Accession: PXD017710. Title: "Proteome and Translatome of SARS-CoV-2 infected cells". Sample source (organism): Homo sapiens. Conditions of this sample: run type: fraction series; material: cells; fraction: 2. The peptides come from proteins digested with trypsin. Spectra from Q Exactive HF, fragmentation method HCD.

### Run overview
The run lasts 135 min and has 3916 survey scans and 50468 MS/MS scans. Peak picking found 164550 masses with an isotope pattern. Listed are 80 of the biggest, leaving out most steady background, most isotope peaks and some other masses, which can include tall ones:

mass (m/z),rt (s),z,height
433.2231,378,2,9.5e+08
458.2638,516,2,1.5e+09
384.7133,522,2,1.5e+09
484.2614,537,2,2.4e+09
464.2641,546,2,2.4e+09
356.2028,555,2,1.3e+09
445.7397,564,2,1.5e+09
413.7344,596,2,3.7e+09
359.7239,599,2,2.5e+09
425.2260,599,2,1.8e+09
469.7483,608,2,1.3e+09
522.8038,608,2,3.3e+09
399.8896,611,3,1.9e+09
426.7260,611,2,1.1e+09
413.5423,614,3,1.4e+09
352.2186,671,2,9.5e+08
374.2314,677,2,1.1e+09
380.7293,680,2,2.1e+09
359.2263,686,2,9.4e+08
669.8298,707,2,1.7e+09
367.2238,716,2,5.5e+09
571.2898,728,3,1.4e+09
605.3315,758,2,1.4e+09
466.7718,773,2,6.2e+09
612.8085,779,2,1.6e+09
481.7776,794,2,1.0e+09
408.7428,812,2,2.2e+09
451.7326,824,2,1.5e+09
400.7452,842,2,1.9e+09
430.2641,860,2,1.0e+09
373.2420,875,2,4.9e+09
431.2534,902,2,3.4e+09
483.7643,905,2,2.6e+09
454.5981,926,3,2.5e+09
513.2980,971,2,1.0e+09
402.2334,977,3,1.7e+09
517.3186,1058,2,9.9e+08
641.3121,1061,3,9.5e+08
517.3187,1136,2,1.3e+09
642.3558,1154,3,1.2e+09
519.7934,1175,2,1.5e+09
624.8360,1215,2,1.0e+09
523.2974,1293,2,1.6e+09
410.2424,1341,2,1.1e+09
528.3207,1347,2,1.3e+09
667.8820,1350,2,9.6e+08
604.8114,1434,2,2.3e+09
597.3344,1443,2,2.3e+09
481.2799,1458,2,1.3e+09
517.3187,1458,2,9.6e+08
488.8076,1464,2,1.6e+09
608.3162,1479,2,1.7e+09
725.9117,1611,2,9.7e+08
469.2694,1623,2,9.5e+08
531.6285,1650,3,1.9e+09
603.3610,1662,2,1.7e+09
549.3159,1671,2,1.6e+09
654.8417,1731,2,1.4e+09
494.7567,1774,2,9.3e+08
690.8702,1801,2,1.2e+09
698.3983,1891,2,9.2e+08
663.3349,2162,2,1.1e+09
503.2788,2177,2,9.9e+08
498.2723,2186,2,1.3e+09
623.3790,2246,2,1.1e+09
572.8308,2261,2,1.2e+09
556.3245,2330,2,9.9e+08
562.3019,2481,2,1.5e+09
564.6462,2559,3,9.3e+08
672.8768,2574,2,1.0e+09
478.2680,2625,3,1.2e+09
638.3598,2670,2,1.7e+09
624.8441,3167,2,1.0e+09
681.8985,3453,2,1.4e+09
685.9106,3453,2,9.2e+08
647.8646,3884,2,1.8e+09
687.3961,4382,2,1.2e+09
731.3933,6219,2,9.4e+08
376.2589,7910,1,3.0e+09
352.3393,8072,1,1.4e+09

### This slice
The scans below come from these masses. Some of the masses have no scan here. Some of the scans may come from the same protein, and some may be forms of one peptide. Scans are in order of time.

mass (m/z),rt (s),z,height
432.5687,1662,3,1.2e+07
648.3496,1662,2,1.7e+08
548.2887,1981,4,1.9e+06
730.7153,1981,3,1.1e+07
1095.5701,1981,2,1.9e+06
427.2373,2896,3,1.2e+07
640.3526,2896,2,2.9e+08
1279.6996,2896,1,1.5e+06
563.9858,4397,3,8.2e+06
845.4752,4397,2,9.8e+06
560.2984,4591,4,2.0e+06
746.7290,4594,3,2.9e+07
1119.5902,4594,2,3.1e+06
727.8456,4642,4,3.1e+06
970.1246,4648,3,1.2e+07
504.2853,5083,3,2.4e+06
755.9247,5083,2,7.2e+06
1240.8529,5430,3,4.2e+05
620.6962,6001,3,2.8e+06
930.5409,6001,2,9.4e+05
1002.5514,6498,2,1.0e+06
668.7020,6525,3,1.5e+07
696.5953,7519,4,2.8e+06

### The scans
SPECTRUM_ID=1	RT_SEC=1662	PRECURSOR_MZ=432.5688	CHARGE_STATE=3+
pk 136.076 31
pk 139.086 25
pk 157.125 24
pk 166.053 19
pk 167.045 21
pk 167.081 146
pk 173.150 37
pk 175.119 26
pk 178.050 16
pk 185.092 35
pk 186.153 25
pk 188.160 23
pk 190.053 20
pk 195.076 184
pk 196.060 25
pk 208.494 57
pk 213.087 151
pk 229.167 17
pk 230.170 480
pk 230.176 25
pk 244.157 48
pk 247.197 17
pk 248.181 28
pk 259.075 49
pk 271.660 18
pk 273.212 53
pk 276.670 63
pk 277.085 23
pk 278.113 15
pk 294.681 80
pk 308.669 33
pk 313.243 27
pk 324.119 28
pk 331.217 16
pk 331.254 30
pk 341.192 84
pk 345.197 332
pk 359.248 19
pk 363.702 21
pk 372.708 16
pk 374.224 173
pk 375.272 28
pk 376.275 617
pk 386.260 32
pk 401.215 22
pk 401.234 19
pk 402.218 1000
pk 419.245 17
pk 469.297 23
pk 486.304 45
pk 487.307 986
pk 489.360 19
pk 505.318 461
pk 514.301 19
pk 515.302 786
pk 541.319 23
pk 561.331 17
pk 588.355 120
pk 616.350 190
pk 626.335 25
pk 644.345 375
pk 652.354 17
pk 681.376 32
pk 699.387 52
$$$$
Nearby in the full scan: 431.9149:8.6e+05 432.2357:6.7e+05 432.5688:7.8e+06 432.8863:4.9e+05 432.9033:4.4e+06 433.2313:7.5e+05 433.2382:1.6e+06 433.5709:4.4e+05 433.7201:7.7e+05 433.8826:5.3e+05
Plausible peptides:
#1 (tmt)-DGLEM(ox)EK(tmt), probability 99%
Matched peaks: 230.170 cleaved tag, 244.157 y2-H2O 2+, 259.075 internal EM(ox)-H2O, 277.085 internal EM(ox), 345.197 b1, 359.248 y1-NH3, 374.224 a2, 376.275 y1, 402.218 b2, 487.307 a3, 505.318 y2, 515.302 b3, 588.355 y3-CH4SO, 616.350 a4, 626.335 b4-H2O, 644.345 b4, 652.354 y3

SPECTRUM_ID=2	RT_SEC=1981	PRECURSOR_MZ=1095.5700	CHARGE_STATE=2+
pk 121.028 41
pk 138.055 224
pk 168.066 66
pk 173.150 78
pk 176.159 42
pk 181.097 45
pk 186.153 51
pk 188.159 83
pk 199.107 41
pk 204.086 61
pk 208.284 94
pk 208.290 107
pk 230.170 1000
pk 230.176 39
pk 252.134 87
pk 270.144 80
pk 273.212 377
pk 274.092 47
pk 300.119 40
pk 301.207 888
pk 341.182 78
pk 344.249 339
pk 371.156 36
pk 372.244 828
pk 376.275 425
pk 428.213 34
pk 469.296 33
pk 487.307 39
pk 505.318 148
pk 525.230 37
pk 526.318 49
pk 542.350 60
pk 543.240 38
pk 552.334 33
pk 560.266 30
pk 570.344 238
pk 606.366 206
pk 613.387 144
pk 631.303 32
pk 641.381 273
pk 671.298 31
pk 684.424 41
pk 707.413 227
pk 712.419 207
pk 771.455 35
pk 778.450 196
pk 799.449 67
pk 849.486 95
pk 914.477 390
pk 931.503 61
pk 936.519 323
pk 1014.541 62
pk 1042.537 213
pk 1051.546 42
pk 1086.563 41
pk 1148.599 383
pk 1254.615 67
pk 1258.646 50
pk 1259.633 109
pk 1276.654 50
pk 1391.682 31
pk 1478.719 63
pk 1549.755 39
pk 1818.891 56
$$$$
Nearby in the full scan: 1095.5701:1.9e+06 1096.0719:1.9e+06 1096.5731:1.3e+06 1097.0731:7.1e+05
Plausible peptides:
#1 (tmt)-AAPTAASDQPDSAATTEK(tmt), probability 99%
Matched peaks: 181.097 internal PT-H2O, 199.107 internal PT, 230.170 cleaved tag, 252.134 internal APT-H2O, 270.144 internal APT, 273.212 a1, 300.119 internal PDS, 301.207 b1, 341.182 internal APTA, 344.249 a2, 371.156 internal PDSA, 372.244 b2, 376.275 y1, 428.213 internal PTAAS, 469.296 b3, 487.307 y2-H2O, 505.318 y2, 542.350 a4, 543.240 internal PTAASD, 552.334 b4-H2O, 570.344 b4, 606.366 y3, 613.387 a5, 641.381 b5, 684.424 a6, 707.413 y4, 712.419 b6, 771.455 a7, 778.450 y5, 799.449 b7, 849.486 y6, 914.477 b8, 936.519 y7, 1014.541 a9, 1042.537 b9, 1051.546 y8, 1086.563 precursor-H2O 2+, 1148.599 y9, 1254.615 b11, 1258.646 y10-H2O, 1259.633 y10-NH3, 1276.654 y10, 1391.682 y11, 1478.719 y12, 1549.755 y13, 1818.891 y16

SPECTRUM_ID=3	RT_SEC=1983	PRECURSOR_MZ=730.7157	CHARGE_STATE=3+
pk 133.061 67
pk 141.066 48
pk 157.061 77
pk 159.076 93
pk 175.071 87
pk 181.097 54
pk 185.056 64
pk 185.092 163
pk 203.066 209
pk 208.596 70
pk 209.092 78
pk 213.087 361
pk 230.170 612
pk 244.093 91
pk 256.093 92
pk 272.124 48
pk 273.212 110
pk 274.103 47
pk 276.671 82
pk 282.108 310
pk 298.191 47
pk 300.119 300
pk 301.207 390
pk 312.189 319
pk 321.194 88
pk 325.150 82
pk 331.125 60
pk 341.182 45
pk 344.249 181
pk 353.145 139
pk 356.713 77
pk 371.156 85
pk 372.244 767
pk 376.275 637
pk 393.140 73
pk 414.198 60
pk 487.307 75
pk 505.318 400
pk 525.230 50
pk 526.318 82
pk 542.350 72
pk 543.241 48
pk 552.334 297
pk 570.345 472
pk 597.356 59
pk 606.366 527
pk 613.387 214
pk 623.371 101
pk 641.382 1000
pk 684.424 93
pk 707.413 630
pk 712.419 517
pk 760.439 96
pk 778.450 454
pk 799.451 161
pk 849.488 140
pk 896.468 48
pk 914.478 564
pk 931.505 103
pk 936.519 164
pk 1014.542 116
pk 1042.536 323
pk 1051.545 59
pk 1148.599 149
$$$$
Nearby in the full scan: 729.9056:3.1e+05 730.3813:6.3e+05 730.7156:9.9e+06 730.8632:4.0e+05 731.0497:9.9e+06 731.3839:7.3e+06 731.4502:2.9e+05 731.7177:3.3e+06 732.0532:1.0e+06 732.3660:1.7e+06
Same neutral mass as scan 2, at another charge and at about the same time. The peaks in common include scan 2's y2, y3, y4, y5, y6, y7, y8 and y9.
Plausible peptides:
#1 (tmt)-AAPTAASDQPDSAATTEK(tmt), probability 99%
Matched peaks: 141.066 internal AS-H2O, 159.076 internal AS, 175.071 internal SD-CO, 185.056 internal SD-H2O, 185.092 internal PD-CO, 203.066 internal SD, 213.087 internal PD, 230.170 cleaved tag, 244.093 internal DQ, 256.093 internal ASD-H2O, 273.212 a1, 274.103 internal ASD, 282.108 internal PDS-H2O, 300.119 internal PDS, 301.207 b1, 331.125 internal SDQ, 341.182 internal APTA, 344.249 a2, 371.156 internal PDSA, 372.244 b2, 376.275 y1, 487.307 y2-H2O, 505.318 y2, 542.350 a4, 543.241 internal PTAASD, 552.334 b4-H2O, 570.345 b4, 606.366 y3, 613.387 a5, 623.371 b5-H2O, 641.382 b5, 684.424 a6, 707.413 y4, 712.419 b6, 760.439 y5-H2O, 778.450 y5, 799.451 b7, 849.488 y6, 896.468 b8-H2O, 914.478 b8, 936.519 y7, 1014.542 a9, 1042.536 b9, 1051.545 y8, 1148.599 y9

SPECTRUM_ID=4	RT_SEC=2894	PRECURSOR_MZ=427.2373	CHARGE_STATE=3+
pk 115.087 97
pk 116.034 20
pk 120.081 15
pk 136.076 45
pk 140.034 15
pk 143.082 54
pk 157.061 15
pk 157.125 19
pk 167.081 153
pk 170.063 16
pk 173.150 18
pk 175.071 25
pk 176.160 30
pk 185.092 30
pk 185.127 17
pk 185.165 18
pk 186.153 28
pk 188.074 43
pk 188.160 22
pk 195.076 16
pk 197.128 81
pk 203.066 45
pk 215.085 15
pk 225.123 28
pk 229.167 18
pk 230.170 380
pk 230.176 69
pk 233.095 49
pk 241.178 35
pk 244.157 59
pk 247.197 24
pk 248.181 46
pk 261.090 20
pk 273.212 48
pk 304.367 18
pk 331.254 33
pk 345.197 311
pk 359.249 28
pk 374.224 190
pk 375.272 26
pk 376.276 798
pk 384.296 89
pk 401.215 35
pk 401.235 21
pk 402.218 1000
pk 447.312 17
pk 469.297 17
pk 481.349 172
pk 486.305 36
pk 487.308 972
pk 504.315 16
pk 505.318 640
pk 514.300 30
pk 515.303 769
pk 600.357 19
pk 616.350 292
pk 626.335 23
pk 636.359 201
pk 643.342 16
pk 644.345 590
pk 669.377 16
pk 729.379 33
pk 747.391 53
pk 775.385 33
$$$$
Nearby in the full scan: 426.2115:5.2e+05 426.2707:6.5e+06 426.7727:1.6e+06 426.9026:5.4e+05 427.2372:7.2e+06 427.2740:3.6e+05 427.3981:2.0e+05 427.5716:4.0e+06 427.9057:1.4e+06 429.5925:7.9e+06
Against scan 1, the neutral mass is about 15.99 Da lighter. The peaks in common include that scan's b1, b2, b3, b4, y1 and y2. Moved by the same mass: scan 1's y3 to 636.359.
Plausible peptides:
#1 (tmt)-DGLEMEK(tmt), probability 99%
Matched peaks: 230.170 cleaved tag, 233.095 internal EM-CO, 244.157 y2-H2O 2+, 261.090 internal EM, 345.197 b1, 359.249 y1-NH3, 374.224 a2, 376.276 y1, 402.218 b2, 487.308 a3, 505.318 y2, 515.303 b3, 616.350 a4, 626.335 b4-H2O, 636.359 y3, 644.345 b4, 747.391 y4-H2O, 775.385 b5

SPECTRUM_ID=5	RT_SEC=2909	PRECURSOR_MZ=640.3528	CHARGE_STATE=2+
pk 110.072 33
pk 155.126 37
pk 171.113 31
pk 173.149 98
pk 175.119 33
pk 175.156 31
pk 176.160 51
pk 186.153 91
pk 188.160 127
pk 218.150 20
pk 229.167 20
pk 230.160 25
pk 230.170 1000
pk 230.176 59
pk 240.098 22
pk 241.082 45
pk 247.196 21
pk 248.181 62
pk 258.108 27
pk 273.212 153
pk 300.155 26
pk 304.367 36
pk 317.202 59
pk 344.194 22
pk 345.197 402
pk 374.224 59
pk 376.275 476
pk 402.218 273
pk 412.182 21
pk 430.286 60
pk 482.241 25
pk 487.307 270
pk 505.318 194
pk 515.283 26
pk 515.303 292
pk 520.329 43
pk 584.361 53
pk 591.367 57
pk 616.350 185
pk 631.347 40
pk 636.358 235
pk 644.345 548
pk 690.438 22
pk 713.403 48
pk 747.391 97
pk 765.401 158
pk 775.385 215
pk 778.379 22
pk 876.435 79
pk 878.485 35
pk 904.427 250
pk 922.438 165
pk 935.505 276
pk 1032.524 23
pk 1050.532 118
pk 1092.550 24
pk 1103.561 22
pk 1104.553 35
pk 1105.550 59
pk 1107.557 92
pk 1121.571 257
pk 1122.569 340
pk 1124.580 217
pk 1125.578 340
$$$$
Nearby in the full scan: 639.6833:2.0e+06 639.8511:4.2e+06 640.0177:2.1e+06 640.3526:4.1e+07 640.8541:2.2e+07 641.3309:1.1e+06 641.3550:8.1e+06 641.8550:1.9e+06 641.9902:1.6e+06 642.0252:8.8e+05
The same neutral mass as scan 4, at another charge and at about the same time. Recurring here: that scan's b1, b2, b3, b4, b5, y1, y2 and y3.
Plausible peptides:
#1 (tmt)-DGLEMEK(tmt), probability 99%
Matched peaks: 171.113 internal GL, 230.170 cleaved tag, 300.155 internal GLE, 317.202 a1, 345.197 b1, 374.224 a2, 376.275 y1, 402.218 b2, 487.307 a3, 505.318 y2, 515.303 b3, 616.350 a4, 631.347 precursor-H2O 2+, 636.358 y3, 644.345 b4, 747.391 y4-H2O, 765.401 y4, 775.385 b5, 876.435 a6, 878.485 y5, 904.427 b6, 935.505 y6

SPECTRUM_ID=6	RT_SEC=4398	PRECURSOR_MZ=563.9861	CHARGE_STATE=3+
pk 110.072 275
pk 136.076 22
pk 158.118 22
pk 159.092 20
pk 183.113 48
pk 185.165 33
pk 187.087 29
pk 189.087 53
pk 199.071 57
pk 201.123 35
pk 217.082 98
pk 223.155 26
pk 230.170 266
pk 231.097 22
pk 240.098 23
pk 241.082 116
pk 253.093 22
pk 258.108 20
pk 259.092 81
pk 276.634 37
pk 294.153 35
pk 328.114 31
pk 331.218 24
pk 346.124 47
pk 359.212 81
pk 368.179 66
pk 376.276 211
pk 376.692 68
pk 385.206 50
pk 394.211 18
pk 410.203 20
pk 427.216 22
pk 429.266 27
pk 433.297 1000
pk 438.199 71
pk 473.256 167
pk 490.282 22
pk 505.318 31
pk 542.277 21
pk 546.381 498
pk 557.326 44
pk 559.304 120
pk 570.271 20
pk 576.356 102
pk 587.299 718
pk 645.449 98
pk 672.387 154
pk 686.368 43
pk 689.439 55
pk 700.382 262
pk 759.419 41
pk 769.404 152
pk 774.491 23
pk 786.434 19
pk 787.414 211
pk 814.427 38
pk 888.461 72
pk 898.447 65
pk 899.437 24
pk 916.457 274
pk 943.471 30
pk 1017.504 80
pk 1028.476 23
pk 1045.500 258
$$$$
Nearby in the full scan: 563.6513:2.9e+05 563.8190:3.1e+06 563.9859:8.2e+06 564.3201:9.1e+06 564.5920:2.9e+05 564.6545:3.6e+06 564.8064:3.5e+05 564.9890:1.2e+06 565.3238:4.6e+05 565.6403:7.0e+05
Plausible peptides:
#1 (tmt)-ENNLSEEVLGK(tmt), probability 99%
Matched peaks: 183.113 internal LS-H2O, 189.087 internal SE-CO, 199.071 internal SE-H2O, 201.123 internal LS, 217.082 internal SE, 230.170 cleaved tag, 231.097 internal EE-CO, 241.082 internal EE-H2O, 259.092 internal EE, 328.114 internal SEE-H2O, 331.218 a1, 346.124 internal SEE, 359.212 b1, 376.276 y1, 433.297 y2, 473.256 b2, 546.381 y3, 559.304 a3, 570.271 b3-NH3, 587.299 b3, 645.449 y4, 672.387 a4, 700.382 b4, 759.419 a5, 769.404 b5-H2O, 774.491 y5, 787.414 b5, 888.461 a6, 898.447 b6-H2O, 899.437 b6-NH3, 916.457 b6, 1017.504 a7, 1028.476 b7-NH3, 1045.500 b7

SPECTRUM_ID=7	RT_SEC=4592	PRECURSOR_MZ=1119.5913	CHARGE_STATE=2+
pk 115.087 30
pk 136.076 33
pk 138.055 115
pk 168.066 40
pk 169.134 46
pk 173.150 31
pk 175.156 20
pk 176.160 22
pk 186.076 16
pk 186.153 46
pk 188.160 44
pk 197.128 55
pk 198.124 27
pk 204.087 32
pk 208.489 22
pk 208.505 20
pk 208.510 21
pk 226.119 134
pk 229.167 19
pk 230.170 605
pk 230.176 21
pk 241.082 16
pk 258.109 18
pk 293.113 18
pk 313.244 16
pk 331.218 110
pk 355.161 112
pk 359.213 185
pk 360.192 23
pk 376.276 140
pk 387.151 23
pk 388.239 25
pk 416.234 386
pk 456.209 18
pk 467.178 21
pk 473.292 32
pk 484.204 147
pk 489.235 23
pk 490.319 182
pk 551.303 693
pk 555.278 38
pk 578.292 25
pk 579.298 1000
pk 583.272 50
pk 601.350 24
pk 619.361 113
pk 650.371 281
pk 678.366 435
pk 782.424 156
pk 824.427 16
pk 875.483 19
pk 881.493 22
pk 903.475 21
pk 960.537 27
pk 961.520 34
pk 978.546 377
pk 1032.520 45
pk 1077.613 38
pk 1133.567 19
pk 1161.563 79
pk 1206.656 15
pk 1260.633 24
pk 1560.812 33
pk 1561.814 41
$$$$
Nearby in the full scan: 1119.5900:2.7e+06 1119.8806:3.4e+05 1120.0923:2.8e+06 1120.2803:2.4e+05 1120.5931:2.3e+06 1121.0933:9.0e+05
Plausible peptides:
#1 (tmt)-EGYVPQEEVPVYENK(tmt), probability 99%
Matched peaks: 136.076 Imm-Y, 169.134 internal VP-CO, 197.128 internal VP, 198.124 internal PQ-CO, 226.119 internal PQ, 230.170 cleaved tag, 258.109 internal QE, 293.113 internal YE, 331.218 a1, 355.161 internal PQE, 359.213 b1, 360.192 internal YVP, 376.276 y1, 387.151 internal QEE, 388.239 a2, 416.234 b2, 473.292 y2-NH3, 484.204 internal PQEE, 489.235 internal PVYE, 490.319 y2, 551.303 a3, 579.298 b3, 583.272 internal PQEEV, 601.350 y3-H2O, 619.361 y3, 650.371 a4, 678.366 b4, 782.424 y4, 875.483 a6, 881.493 y5, 903.475 b6, 960.537 y6-H2O, 961.520 y6-NH3, 978.546 y6, 1032.520 b7, 1077.613 y7, 1133.567 a8, 1161.563 b8, 1206.656 y8, 1260.633 b9, 1560.812 y11, 1561.814 y11 isotope

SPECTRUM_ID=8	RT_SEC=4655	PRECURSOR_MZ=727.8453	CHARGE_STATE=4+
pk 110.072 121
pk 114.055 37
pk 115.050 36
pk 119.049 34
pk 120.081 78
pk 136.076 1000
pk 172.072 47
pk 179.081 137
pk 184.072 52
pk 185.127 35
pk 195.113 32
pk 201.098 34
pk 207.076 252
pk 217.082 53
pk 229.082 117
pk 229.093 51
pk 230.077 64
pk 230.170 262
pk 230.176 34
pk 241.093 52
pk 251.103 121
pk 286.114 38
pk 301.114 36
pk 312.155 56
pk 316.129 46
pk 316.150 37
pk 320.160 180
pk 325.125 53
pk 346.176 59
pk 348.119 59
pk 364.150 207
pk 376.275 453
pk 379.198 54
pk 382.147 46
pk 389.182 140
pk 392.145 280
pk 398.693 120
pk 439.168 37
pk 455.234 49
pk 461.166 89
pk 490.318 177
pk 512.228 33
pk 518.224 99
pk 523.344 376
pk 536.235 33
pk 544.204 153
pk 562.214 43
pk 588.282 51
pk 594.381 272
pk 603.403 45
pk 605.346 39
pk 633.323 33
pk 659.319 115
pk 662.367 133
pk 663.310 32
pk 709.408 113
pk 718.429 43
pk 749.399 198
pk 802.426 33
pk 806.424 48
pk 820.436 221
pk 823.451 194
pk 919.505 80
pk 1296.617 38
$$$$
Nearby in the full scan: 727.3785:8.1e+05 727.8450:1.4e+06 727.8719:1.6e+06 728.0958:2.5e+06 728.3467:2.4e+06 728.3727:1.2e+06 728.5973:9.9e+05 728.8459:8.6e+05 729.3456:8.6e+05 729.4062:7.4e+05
Plausible peptides:
#1 (ac)-ADYSTVPPPSSGSAGGGGGGGGGGGVNDAFK(tmt), probability 90%
Matched peaks: 114.055 b1, 115.050 internal GG, 120.081 Imm-F, 136.076 Imm-Y, 172.072 internal GGG, 195.113 internal PP, 229.082 b2, 229.093 internal GGGG, 230.077 internal ND, 230.170 cleaved tag, 251.103 internal YS, 301.114 internal NDA, 364.150 a3, 376.275 y1, 379.198 internal PPPS, 392.145 b3, 461.166 b4-H2O, 523.344 y2, 562.214 b5-H2O, 594.381 y3, 709.408 y4, 806.424 y5-NH3, 823.451 y5

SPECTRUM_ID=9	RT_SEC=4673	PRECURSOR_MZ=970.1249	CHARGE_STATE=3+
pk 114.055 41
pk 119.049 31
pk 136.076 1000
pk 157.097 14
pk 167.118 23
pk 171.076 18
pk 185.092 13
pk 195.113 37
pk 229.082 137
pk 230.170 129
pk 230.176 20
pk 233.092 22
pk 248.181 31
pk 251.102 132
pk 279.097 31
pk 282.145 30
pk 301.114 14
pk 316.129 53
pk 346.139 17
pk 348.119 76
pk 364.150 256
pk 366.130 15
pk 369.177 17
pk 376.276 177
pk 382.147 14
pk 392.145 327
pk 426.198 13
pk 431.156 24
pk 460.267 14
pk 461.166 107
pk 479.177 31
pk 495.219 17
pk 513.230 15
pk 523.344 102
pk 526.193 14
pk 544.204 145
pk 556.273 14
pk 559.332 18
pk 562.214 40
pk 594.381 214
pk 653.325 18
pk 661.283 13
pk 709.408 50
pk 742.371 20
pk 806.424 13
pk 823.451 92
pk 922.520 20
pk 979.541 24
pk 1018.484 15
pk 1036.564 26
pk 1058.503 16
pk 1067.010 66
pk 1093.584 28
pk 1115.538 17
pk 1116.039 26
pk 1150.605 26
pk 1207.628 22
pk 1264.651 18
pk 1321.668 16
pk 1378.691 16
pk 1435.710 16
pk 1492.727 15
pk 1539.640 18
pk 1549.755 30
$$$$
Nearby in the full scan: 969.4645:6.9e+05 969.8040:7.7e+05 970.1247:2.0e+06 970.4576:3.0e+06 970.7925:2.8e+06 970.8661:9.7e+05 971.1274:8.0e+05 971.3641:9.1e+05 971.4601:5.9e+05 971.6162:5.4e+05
Same neutral mass as scan 8, in a different charge state and at about the same time. Shared peaks include scan 8's b1, b2, b3, y1, y2, y3, y4 and y5.
Plausible peptides:
#1 (ac)-ADYSTVPPPSSGSAGGGGGGGGGGGVNDAFK(tmt), probability 99%
Matched peaks: 114.055 b1, 136.076 Imm-Y, 157.097 internal GV, 167.118 internal PP-CO, 185.092 internal PS, 195.113 internal PP, 229.082 b2, 230.170 cleaved tag, 233.092 internal YS-H2O, 251.102 internal YS, 279.097 internal DY, 282.145 internal PPS, 301.114 internal NDA, 348.119 internal DYS-H2O, 364.150 a3, 366.130 internal DYS, 369.177 internal PPSS, 376.276 y1, 392.145 b3, 426.198 internal PPSSG, 461.166 b4-H2O, 479.177 b4, 513.230 internal PPSSGS, 523.344 y2, 562.214 b5-H2O, 594.381 y3, 661.283 b6-H2O, 709.408 y4, 806.424 y5-NH3, 823.451 y5, 922.520 y6, 979.541 y7, 1018.484 y23 2+, 1036.564 y8, 1058.503 y24-NH3 2+, 1067.010 y24 2+, 1093.584 y9, 1115.538 y25 2+, 1116.039 y25 2+ isotope, 1150.605 y10, 1207.628 y11, 1264.651 y12, 1321.668 y13, 1378.691 y14, 1435.710 y15, 1492.727 y16, 1549.755 y17

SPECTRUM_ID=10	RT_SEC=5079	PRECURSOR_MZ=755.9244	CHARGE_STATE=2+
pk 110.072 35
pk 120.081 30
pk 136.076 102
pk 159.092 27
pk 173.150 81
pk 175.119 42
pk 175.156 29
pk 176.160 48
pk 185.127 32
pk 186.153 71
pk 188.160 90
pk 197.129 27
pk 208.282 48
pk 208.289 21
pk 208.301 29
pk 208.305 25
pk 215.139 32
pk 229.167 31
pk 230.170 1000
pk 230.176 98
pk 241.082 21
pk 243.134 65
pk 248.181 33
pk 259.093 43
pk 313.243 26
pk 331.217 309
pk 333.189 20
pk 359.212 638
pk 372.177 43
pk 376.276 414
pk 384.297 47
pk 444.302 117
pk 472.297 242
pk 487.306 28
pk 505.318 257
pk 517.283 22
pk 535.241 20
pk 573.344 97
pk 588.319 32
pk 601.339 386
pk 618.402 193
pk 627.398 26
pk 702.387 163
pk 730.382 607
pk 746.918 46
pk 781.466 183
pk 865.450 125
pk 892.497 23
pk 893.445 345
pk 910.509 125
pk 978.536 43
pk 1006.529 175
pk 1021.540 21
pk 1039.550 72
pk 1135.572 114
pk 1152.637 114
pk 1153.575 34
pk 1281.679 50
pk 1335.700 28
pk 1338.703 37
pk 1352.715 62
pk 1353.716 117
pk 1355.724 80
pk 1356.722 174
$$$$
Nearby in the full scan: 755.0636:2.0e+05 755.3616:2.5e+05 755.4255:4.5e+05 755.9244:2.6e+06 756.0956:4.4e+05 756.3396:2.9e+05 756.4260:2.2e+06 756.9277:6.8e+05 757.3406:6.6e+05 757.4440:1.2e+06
Plausible peptides:
#1 (tmt)-ELEEYLEK(tmt), probability 99%
Matched peaks: 136.076 Imm-Y, 215.139 internal LE-CO, 230.170 cleaved tag, 241.082 internal EE-H2O, 243.134 internal LE, 259.093 internal EE, 331.217 a1, 359.212 b1, 372.177 internal LEE, 376.276 y1, 444.302 a2, 472.297 b2, 487.306 y2-H2O, 505.318 y2, 535.241 internal LEEY, 573.344 a3, 601.339 b3, 618.402 y3, 702.387 a4, 730.382 b4, 746.918 precursor-H2O 2+, 781.466 y4, 865.450 a5, 892.497 y5-H2O, 893.445 b5, 910.509 y5, 978.536 a6, 1006.529 b6, 1021.540 y6-H2O, 1039.550 y6, 1135.572 b7, 1152.637 y7

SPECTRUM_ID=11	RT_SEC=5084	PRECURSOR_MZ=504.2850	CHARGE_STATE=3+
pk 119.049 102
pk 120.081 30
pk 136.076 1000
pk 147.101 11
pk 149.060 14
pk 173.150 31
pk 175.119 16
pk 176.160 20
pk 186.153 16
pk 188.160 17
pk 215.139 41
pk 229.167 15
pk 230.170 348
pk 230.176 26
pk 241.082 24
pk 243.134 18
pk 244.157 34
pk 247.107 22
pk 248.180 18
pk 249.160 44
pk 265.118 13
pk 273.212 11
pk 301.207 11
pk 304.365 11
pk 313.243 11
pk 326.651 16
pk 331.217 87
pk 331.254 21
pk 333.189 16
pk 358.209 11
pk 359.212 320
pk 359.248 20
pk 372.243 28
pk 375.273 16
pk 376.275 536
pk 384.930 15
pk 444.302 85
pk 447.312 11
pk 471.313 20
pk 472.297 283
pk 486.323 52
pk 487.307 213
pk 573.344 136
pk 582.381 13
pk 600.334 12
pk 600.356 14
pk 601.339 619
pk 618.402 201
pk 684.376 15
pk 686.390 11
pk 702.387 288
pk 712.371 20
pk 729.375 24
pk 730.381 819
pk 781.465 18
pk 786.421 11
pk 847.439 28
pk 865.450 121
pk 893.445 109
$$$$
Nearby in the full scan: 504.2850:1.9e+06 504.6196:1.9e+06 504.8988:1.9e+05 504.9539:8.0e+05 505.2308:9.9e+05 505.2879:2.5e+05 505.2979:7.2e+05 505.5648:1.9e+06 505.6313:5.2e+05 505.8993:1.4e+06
The same neutral mass as scan 10, at another charge and at about the same time. Shared peaks include scan 10's b1, b2, b3, b4, b5, y1, y3 and y4.
Plausible peptides:
#1 (tmt)-ELEEYLEK(tmt), probability 99%
Matched peaks: 136.076 Imm-Y, 215.139 internal LE-CO, 230.170 cleaved tag, 243.134 internal LE, 244.157 y2-H2O 2+, 331.217 a1, 359.212 b1, 359.248 y1-NH3, 376.275 y1, 444.302 a2, 472.297 b2, 487.307 y2-H2O, 573.344 a3, 601.339 b3, 618.402 y3, 702.387 a4, 712.371 b4-H2O, 730.381 b4, 781.465 y4, 865.450 a5, 893.445 b5

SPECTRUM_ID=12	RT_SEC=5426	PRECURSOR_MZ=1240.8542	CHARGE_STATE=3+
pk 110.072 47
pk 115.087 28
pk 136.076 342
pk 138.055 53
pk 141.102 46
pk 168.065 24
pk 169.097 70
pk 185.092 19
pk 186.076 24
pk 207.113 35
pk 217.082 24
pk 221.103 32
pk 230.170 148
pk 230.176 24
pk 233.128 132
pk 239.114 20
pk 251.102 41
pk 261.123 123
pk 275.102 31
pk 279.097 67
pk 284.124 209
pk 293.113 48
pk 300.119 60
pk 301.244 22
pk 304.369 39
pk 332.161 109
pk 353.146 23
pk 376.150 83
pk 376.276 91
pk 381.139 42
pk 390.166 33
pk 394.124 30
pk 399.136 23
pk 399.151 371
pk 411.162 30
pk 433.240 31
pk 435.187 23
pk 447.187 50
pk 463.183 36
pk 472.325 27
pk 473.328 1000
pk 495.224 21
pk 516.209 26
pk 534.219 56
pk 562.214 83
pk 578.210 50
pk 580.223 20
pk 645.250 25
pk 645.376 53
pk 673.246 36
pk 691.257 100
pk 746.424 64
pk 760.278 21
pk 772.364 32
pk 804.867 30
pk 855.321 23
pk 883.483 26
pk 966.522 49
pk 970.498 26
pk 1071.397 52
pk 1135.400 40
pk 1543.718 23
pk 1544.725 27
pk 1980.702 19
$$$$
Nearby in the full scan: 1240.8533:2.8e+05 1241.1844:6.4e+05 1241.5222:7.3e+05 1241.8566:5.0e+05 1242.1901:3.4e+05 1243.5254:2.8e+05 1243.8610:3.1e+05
Plausible peptides:
#1 (ac)-SYPADDYESEAAYDPYAYPSDYDM(ox)HTGDPK(tmt), probability 90%
Matched peaks: 110.072 Imm-H, 136.076 Imm-Y, 141.102 internal PA-CO, 169.097 internal PA, 185.092 internal PS, 217.082 internal ES, 221.103 internal HT-H2O, 230.170 cleaved tag, 233.128 internal YP-CO, 239.114 internal HT, 251.102 internal DY-CO, 261.123 internal YP, 275.102 b2-H2O, 279.097 internal DY, 284.124 internal PAD, 293.113 b2, 300.119 internal PSD, 332.161 internal YPA, 376.150 internal YDP, 376.276 y1, 390.166 b3, 394.124 internal DDY, 399.151 internal PADD, 411.162 internal HTGD, 433.240 y6-H2O 2+, 435.187 internal EAAY, 447.187 internal YPAD, 463.183 internal YPSD, 473.328 y2, 495.224 internal PYAY, 562.214 internal PADDY, 578.210 internal PSDYD, 645.376 y4, 673.246 b6-H2O, 691.257 b6, 746.424 y5, 883.483 y6, 966.522 y7-CH4SO, 1543.718 y12-CH4SO, 1544.725 y12-CH4SO isotope

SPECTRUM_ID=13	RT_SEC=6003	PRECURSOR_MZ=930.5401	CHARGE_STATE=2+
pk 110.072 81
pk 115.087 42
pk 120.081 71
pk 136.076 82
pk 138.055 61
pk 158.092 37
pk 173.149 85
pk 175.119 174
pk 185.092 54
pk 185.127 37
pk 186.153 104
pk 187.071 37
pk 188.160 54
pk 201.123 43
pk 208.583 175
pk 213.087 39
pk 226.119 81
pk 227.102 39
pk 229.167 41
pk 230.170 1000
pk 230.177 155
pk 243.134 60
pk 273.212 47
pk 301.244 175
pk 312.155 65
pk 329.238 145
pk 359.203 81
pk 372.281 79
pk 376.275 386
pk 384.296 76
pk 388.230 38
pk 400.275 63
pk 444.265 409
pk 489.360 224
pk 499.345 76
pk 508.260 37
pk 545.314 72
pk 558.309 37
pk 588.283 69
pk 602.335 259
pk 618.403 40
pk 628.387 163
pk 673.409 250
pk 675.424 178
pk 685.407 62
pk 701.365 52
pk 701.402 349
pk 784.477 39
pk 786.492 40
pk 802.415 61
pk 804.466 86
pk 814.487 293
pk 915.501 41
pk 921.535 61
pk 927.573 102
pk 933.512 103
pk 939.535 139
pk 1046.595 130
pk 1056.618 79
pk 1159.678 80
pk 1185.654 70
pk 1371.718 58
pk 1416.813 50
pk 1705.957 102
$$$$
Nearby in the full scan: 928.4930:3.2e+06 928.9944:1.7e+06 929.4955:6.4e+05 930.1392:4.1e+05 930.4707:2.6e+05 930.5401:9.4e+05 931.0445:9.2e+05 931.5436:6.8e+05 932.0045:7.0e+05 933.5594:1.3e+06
Plausible peptides:
#1 (tmt)-VDTGVILEEGELK(tmt), probability 99%
Matched peaks: 187.071 internal EG, 230.170 cleaved tag, 243.134 internal LE, 301.244 a1, 329.238 b1, 376.275 y1, 444.265 b2, 489.360 y2, 545.314 b3, 602.335 b4, 618.403 y3, 673.409 a5, 675.424 y4, 701.402 b5, 786.492 a6, 804.466 y5, 814.487 b6, 915.501 y6-H2O, 921.535 precursor-H2O 2+, 927.573 b7, 933.512 y6, 1046.595 y7, 1056.618 b8, 1159.678 y8, 1185.654 b9, 1371.718 b11, 1416.813 y11

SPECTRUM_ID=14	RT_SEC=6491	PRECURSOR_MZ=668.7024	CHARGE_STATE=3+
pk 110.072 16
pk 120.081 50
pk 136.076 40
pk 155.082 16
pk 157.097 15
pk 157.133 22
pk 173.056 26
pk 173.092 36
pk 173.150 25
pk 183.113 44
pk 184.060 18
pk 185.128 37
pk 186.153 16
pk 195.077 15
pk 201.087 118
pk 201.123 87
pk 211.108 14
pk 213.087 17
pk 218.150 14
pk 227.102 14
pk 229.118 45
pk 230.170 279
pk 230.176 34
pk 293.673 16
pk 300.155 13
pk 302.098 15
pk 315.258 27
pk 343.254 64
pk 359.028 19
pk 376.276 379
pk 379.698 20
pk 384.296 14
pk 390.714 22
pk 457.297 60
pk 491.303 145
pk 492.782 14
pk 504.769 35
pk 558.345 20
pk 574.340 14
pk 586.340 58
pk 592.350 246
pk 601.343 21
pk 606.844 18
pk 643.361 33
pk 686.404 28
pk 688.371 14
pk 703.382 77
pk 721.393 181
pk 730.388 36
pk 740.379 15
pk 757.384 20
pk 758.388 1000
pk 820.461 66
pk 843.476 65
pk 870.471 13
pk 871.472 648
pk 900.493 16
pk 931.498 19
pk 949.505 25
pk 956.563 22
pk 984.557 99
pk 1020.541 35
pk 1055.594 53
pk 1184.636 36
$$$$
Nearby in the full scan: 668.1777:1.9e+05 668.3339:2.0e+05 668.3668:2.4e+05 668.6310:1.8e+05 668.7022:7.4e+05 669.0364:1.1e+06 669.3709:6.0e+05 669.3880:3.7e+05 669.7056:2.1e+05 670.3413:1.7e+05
Plausible peptides:
#1 (tmt)-INEGDLIAEVETDK(tmt), probability 99%
Matched peaks: 157.133 internal IA-CO, 173.056 internal GD, 173.092 internal AE-CO, 185.128 internal IA, 201.087 internal AE, 201.123 internal DL-CO, 229.118 internal DL, 230.170 cleaved tag, 300.155 internal AEV, 302.098 internal EGD, 315.258 a1, 343.254 b1, 376.276 y1, 457.297 b2, 491.303 y2, 558.345 a3, 574.340 y3-H2O, 586.340 b3, 592.350 y3, 643.361 b4, 703.382 y4-H2O, 721.393 y4, 740.379 b5-H2O, 758.388 b5, 820.461 y5, 843.476 a6, 871.472 b6, 931.498 y6-H2O, 949.505 y6, 956.563 a7, 984.557 b7, 1020.541 y7, 1055.594 b8, 1184.636 b9

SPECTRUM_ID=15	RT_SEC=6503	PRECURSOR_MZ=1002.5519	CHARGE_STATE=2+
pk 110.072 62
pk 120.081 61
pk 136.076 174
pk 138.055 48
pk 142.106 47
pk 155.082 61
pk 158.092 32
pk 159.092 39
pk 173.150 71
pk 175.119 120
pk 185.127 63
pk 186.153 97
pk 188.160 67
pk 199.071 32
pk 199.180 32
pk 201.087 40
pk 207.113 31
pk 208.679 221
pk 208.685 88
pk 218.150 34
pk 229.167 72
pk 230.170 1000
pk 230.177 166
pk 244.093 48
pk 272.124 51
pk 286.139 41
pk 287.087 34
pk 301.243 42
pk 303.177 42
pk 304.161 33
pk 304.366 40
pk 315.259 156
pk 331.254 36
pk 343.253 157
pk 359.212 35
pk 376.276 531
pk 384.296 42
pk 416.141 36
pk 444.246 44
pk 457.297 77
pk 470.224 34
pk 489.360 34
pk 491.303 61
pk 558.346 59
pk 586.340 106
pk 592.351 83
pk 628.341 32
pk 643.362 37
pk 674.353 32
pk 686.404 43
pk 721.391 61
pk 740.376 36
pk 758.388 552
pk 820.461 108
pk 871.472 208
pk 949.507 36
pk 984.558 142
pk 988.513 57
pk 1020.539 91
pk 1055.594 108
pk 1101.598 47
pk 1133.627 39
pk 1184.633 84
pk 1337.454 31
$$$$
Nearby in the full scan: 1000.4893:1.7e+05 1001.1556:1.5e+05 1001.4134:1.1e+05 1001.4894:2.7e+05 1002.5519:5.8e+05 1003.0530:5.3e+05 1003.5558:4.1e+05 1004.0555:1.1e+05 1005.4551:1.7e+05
The same neutral mass as scan 14, in a different charge state and at about the same time. Recurring here: that scan's b9, y1, y2, y3, y4, y5, y6 and y7.
Plausible peptides:
#1 (tmt)-INEGDLIAEVETDK(tmt), probability 99%
Matched peaks: 185.127 internal IA, 201.087 internal AE, 230.170 cleaved tag, 244.093 internal NE, 286.139 internal GDL, 315.259 a1, 343.253 b1, 376.276 y1, 416.141 internal NEGD, 457.297 b2, 491.303 y2, 558.346 a3, 586.340 b3, 592.351 y3, 643.362 b4, 721.391 y4, 740.376 b5-H2O, 758.388 b5, 820.461 y5, 871.472 b6, 949.507 y6, 984.558 b7, 1020.539 y7, 1055.594 b8, 1133.627 y8, 1184.633 b9

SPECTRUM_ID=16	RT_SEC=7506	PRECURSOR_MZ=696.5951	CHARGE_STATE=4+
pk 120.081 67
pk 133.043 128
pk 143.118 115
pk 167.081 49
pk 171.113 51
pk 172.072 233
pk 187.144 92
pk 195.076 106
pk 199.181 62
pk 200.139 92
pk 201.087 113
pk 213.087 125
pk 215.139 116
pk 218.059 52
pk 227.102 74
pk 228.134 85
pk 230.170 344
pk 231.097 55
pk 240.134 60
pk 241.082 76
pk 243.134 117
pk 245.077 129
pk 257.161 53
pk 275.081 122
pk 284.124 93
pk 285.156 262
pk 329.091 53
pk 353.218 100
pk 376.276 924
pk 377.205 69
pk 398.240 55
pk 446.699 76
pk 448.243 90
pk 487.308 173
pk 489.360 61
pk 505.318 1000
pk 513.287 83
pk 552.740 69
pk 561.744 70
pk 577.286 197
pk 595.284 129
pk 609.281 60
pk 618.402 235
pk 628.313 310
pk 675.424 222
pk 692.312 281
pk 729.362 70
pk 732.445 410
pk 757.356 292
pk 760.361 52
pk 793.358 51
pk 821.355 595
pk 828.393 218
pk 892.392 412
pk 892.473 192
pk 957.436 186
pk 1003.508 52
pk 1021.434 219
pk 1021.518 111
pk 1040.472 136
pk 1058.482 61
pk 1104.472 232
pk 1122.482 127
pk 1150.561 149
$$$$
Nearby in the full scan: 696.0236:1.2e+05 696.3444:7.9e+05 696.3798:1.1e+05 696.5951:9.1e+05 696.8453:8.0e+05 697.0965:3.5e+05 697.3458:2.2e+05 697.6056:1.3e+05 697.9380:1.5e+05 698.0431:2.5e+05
Plausible peptides:
#1 (tmt)-M(ox)AEDEAETIGNLIEEC(cam)GGLEK(tmt) isolated at M+1, probability 99%
Matched peaks: 133.043 Imm-C(cam), 143.118 internal IG-CO, 171.113 internal IG, 172.072 internal GN, 187.144 internal TI-CO, 200.139 internal NL-CO, 201.087 internal AE, 213.087 internal ET-H2O, 215.139 internal TI, 218.059 internal C(cam)G, 228.134 internal NL, 230.170 cleaved tag, 231.097 internal ET, 243.134 internal IE, 245.077 internal ED, 275.081 internal C(cam)GG, 285.156 internal IGN, 376.276 y1, 377.205 b1, 398.240 internal IGNL, 448.243 b2, 487.308 y2-H2O, 505.318 y2, 513.287 b3-CH4SO, 577.286 b3, 618.402 y3, 628.313 b4-CH4SO, 675.424 y4, 692.312 b4, 732.445 y5, 757.356 b5-CH4SO, 793.358 a5, 821.355 b5, 828.393 b6-CH4SO, 892.392 b6, 892.473 y6, 957.436 b7-CH4SO, 1003.508 y7-H2O, 1021.434 b7, 1021.518 y7, 1058.482 b8-CH4SO, 1104.472 b8-H2O, 1122.482 b8, 1150.561 y8

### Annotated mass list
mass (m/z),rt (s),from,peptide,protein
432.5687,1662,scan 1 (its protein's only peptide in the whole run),(tmt)-DGLEM(ox)EK(tmt),TPT1 (rests on one peptide)
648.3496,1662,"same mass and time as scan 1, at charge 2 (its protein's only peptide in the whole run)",(tmt)-DGLEM(ox)EK(tmt),TPT1 (rests on one peptide)
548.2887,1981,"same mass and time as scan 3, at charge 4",(tmt)-AAPTAASDQPDSAATTEK(tmt),PYM1
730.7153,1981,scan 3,(tmt)-AAPTAASDQPDSAATTEK(tmt),PYM1
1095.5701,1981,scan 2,(tmt)-AAPTAASDQPDSAATTEK(tmt),PYM1
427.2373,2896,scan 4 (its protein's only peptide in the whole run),(tmt)-DGLEMEK(tmt),TPT1 (rests on one peptide)
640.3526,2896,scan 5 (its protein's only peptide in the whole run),(tmt)-DGLEMEK(tmt),TPT1 (rests on one peptide)
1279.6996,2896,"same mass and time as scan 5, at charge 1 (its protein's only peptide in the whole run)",(tmt)-DGLEMEK(tmt),TPT1 (rests on one peptide)
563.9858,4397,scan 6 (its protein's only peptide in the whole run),(tmt)-ENNLSEEVLGK(tmt),DLGAP4 (rests on one peptide)
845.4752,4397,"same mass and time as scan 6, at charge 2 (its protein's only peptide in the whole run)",(tmt)-ENNLSEEVLGK(tmt),DLGAP4 (rests on one peptide)
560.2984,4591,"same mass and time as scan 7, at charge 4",(tmt)-EGYVPQEEVPVYENK(tmt),PYM1
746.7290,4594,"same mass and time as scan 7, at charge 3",(tmt)-EGYVPQEEVPVYENK(tmt),PYM1
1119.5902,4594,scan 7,(tmt)-EGYVPQEEVPVYENK(tmt),PYM1
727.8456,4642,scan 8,(ac)-ADYSTVPPPSSGSAGGGGGGGGGGGVNDAFK(tmt),FUBP1
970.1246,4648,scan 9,(ac)-ADYSTVPPPSSGSAGGGGGGGGGGGVNDAFK(tmt),FUBP1
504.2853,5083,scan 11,(tmt)-ELEEYLEK(tmt),CPSF2
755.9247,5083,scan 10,(tmt)-ELEEYLEK(tmt),CPSF2
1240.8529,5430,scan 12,(ac)-SYPADDYESEAAYDPYAYPSDYDM(ox)HTGDPK(tmt),EIF3L
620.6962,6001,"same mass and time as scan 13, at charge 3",(tmt)-VDTGVILEEGELK(tmt),CPSF2
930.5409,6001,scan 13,(tmt)-VDTGVILEEGELK(tmt),CPSF2
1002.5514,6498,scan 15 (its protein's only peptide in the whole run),(tmt)-INEGDLIAEVETDK(tmt),DLAT (rests on one peptide)
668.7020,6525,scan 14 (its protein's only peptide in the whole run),(tmt)-INEGDLIAEVETDK(tmt),DLAT (rests on one peptide)
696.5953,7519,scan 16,(tmt)-M(ox)AEDEAETIGNLIEEC(cam)GGLEK(tmt) isolated at M+1,KPNA4

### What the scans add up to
- Scans 2, 3 and 7: 2 peptides of Partner of Y14 and mago (PYM1, Q9BRP8). These scans cover residues 34-48 and 133-150 of its 204 residues.
- Scans 10, 11 and 13: 2 peptides of Cleavage and polyadenylation specificity factor subunit 2 (CPSF2, Q9P2I0). These scans cover residues 391-398 and 642-654 of its 782 residues.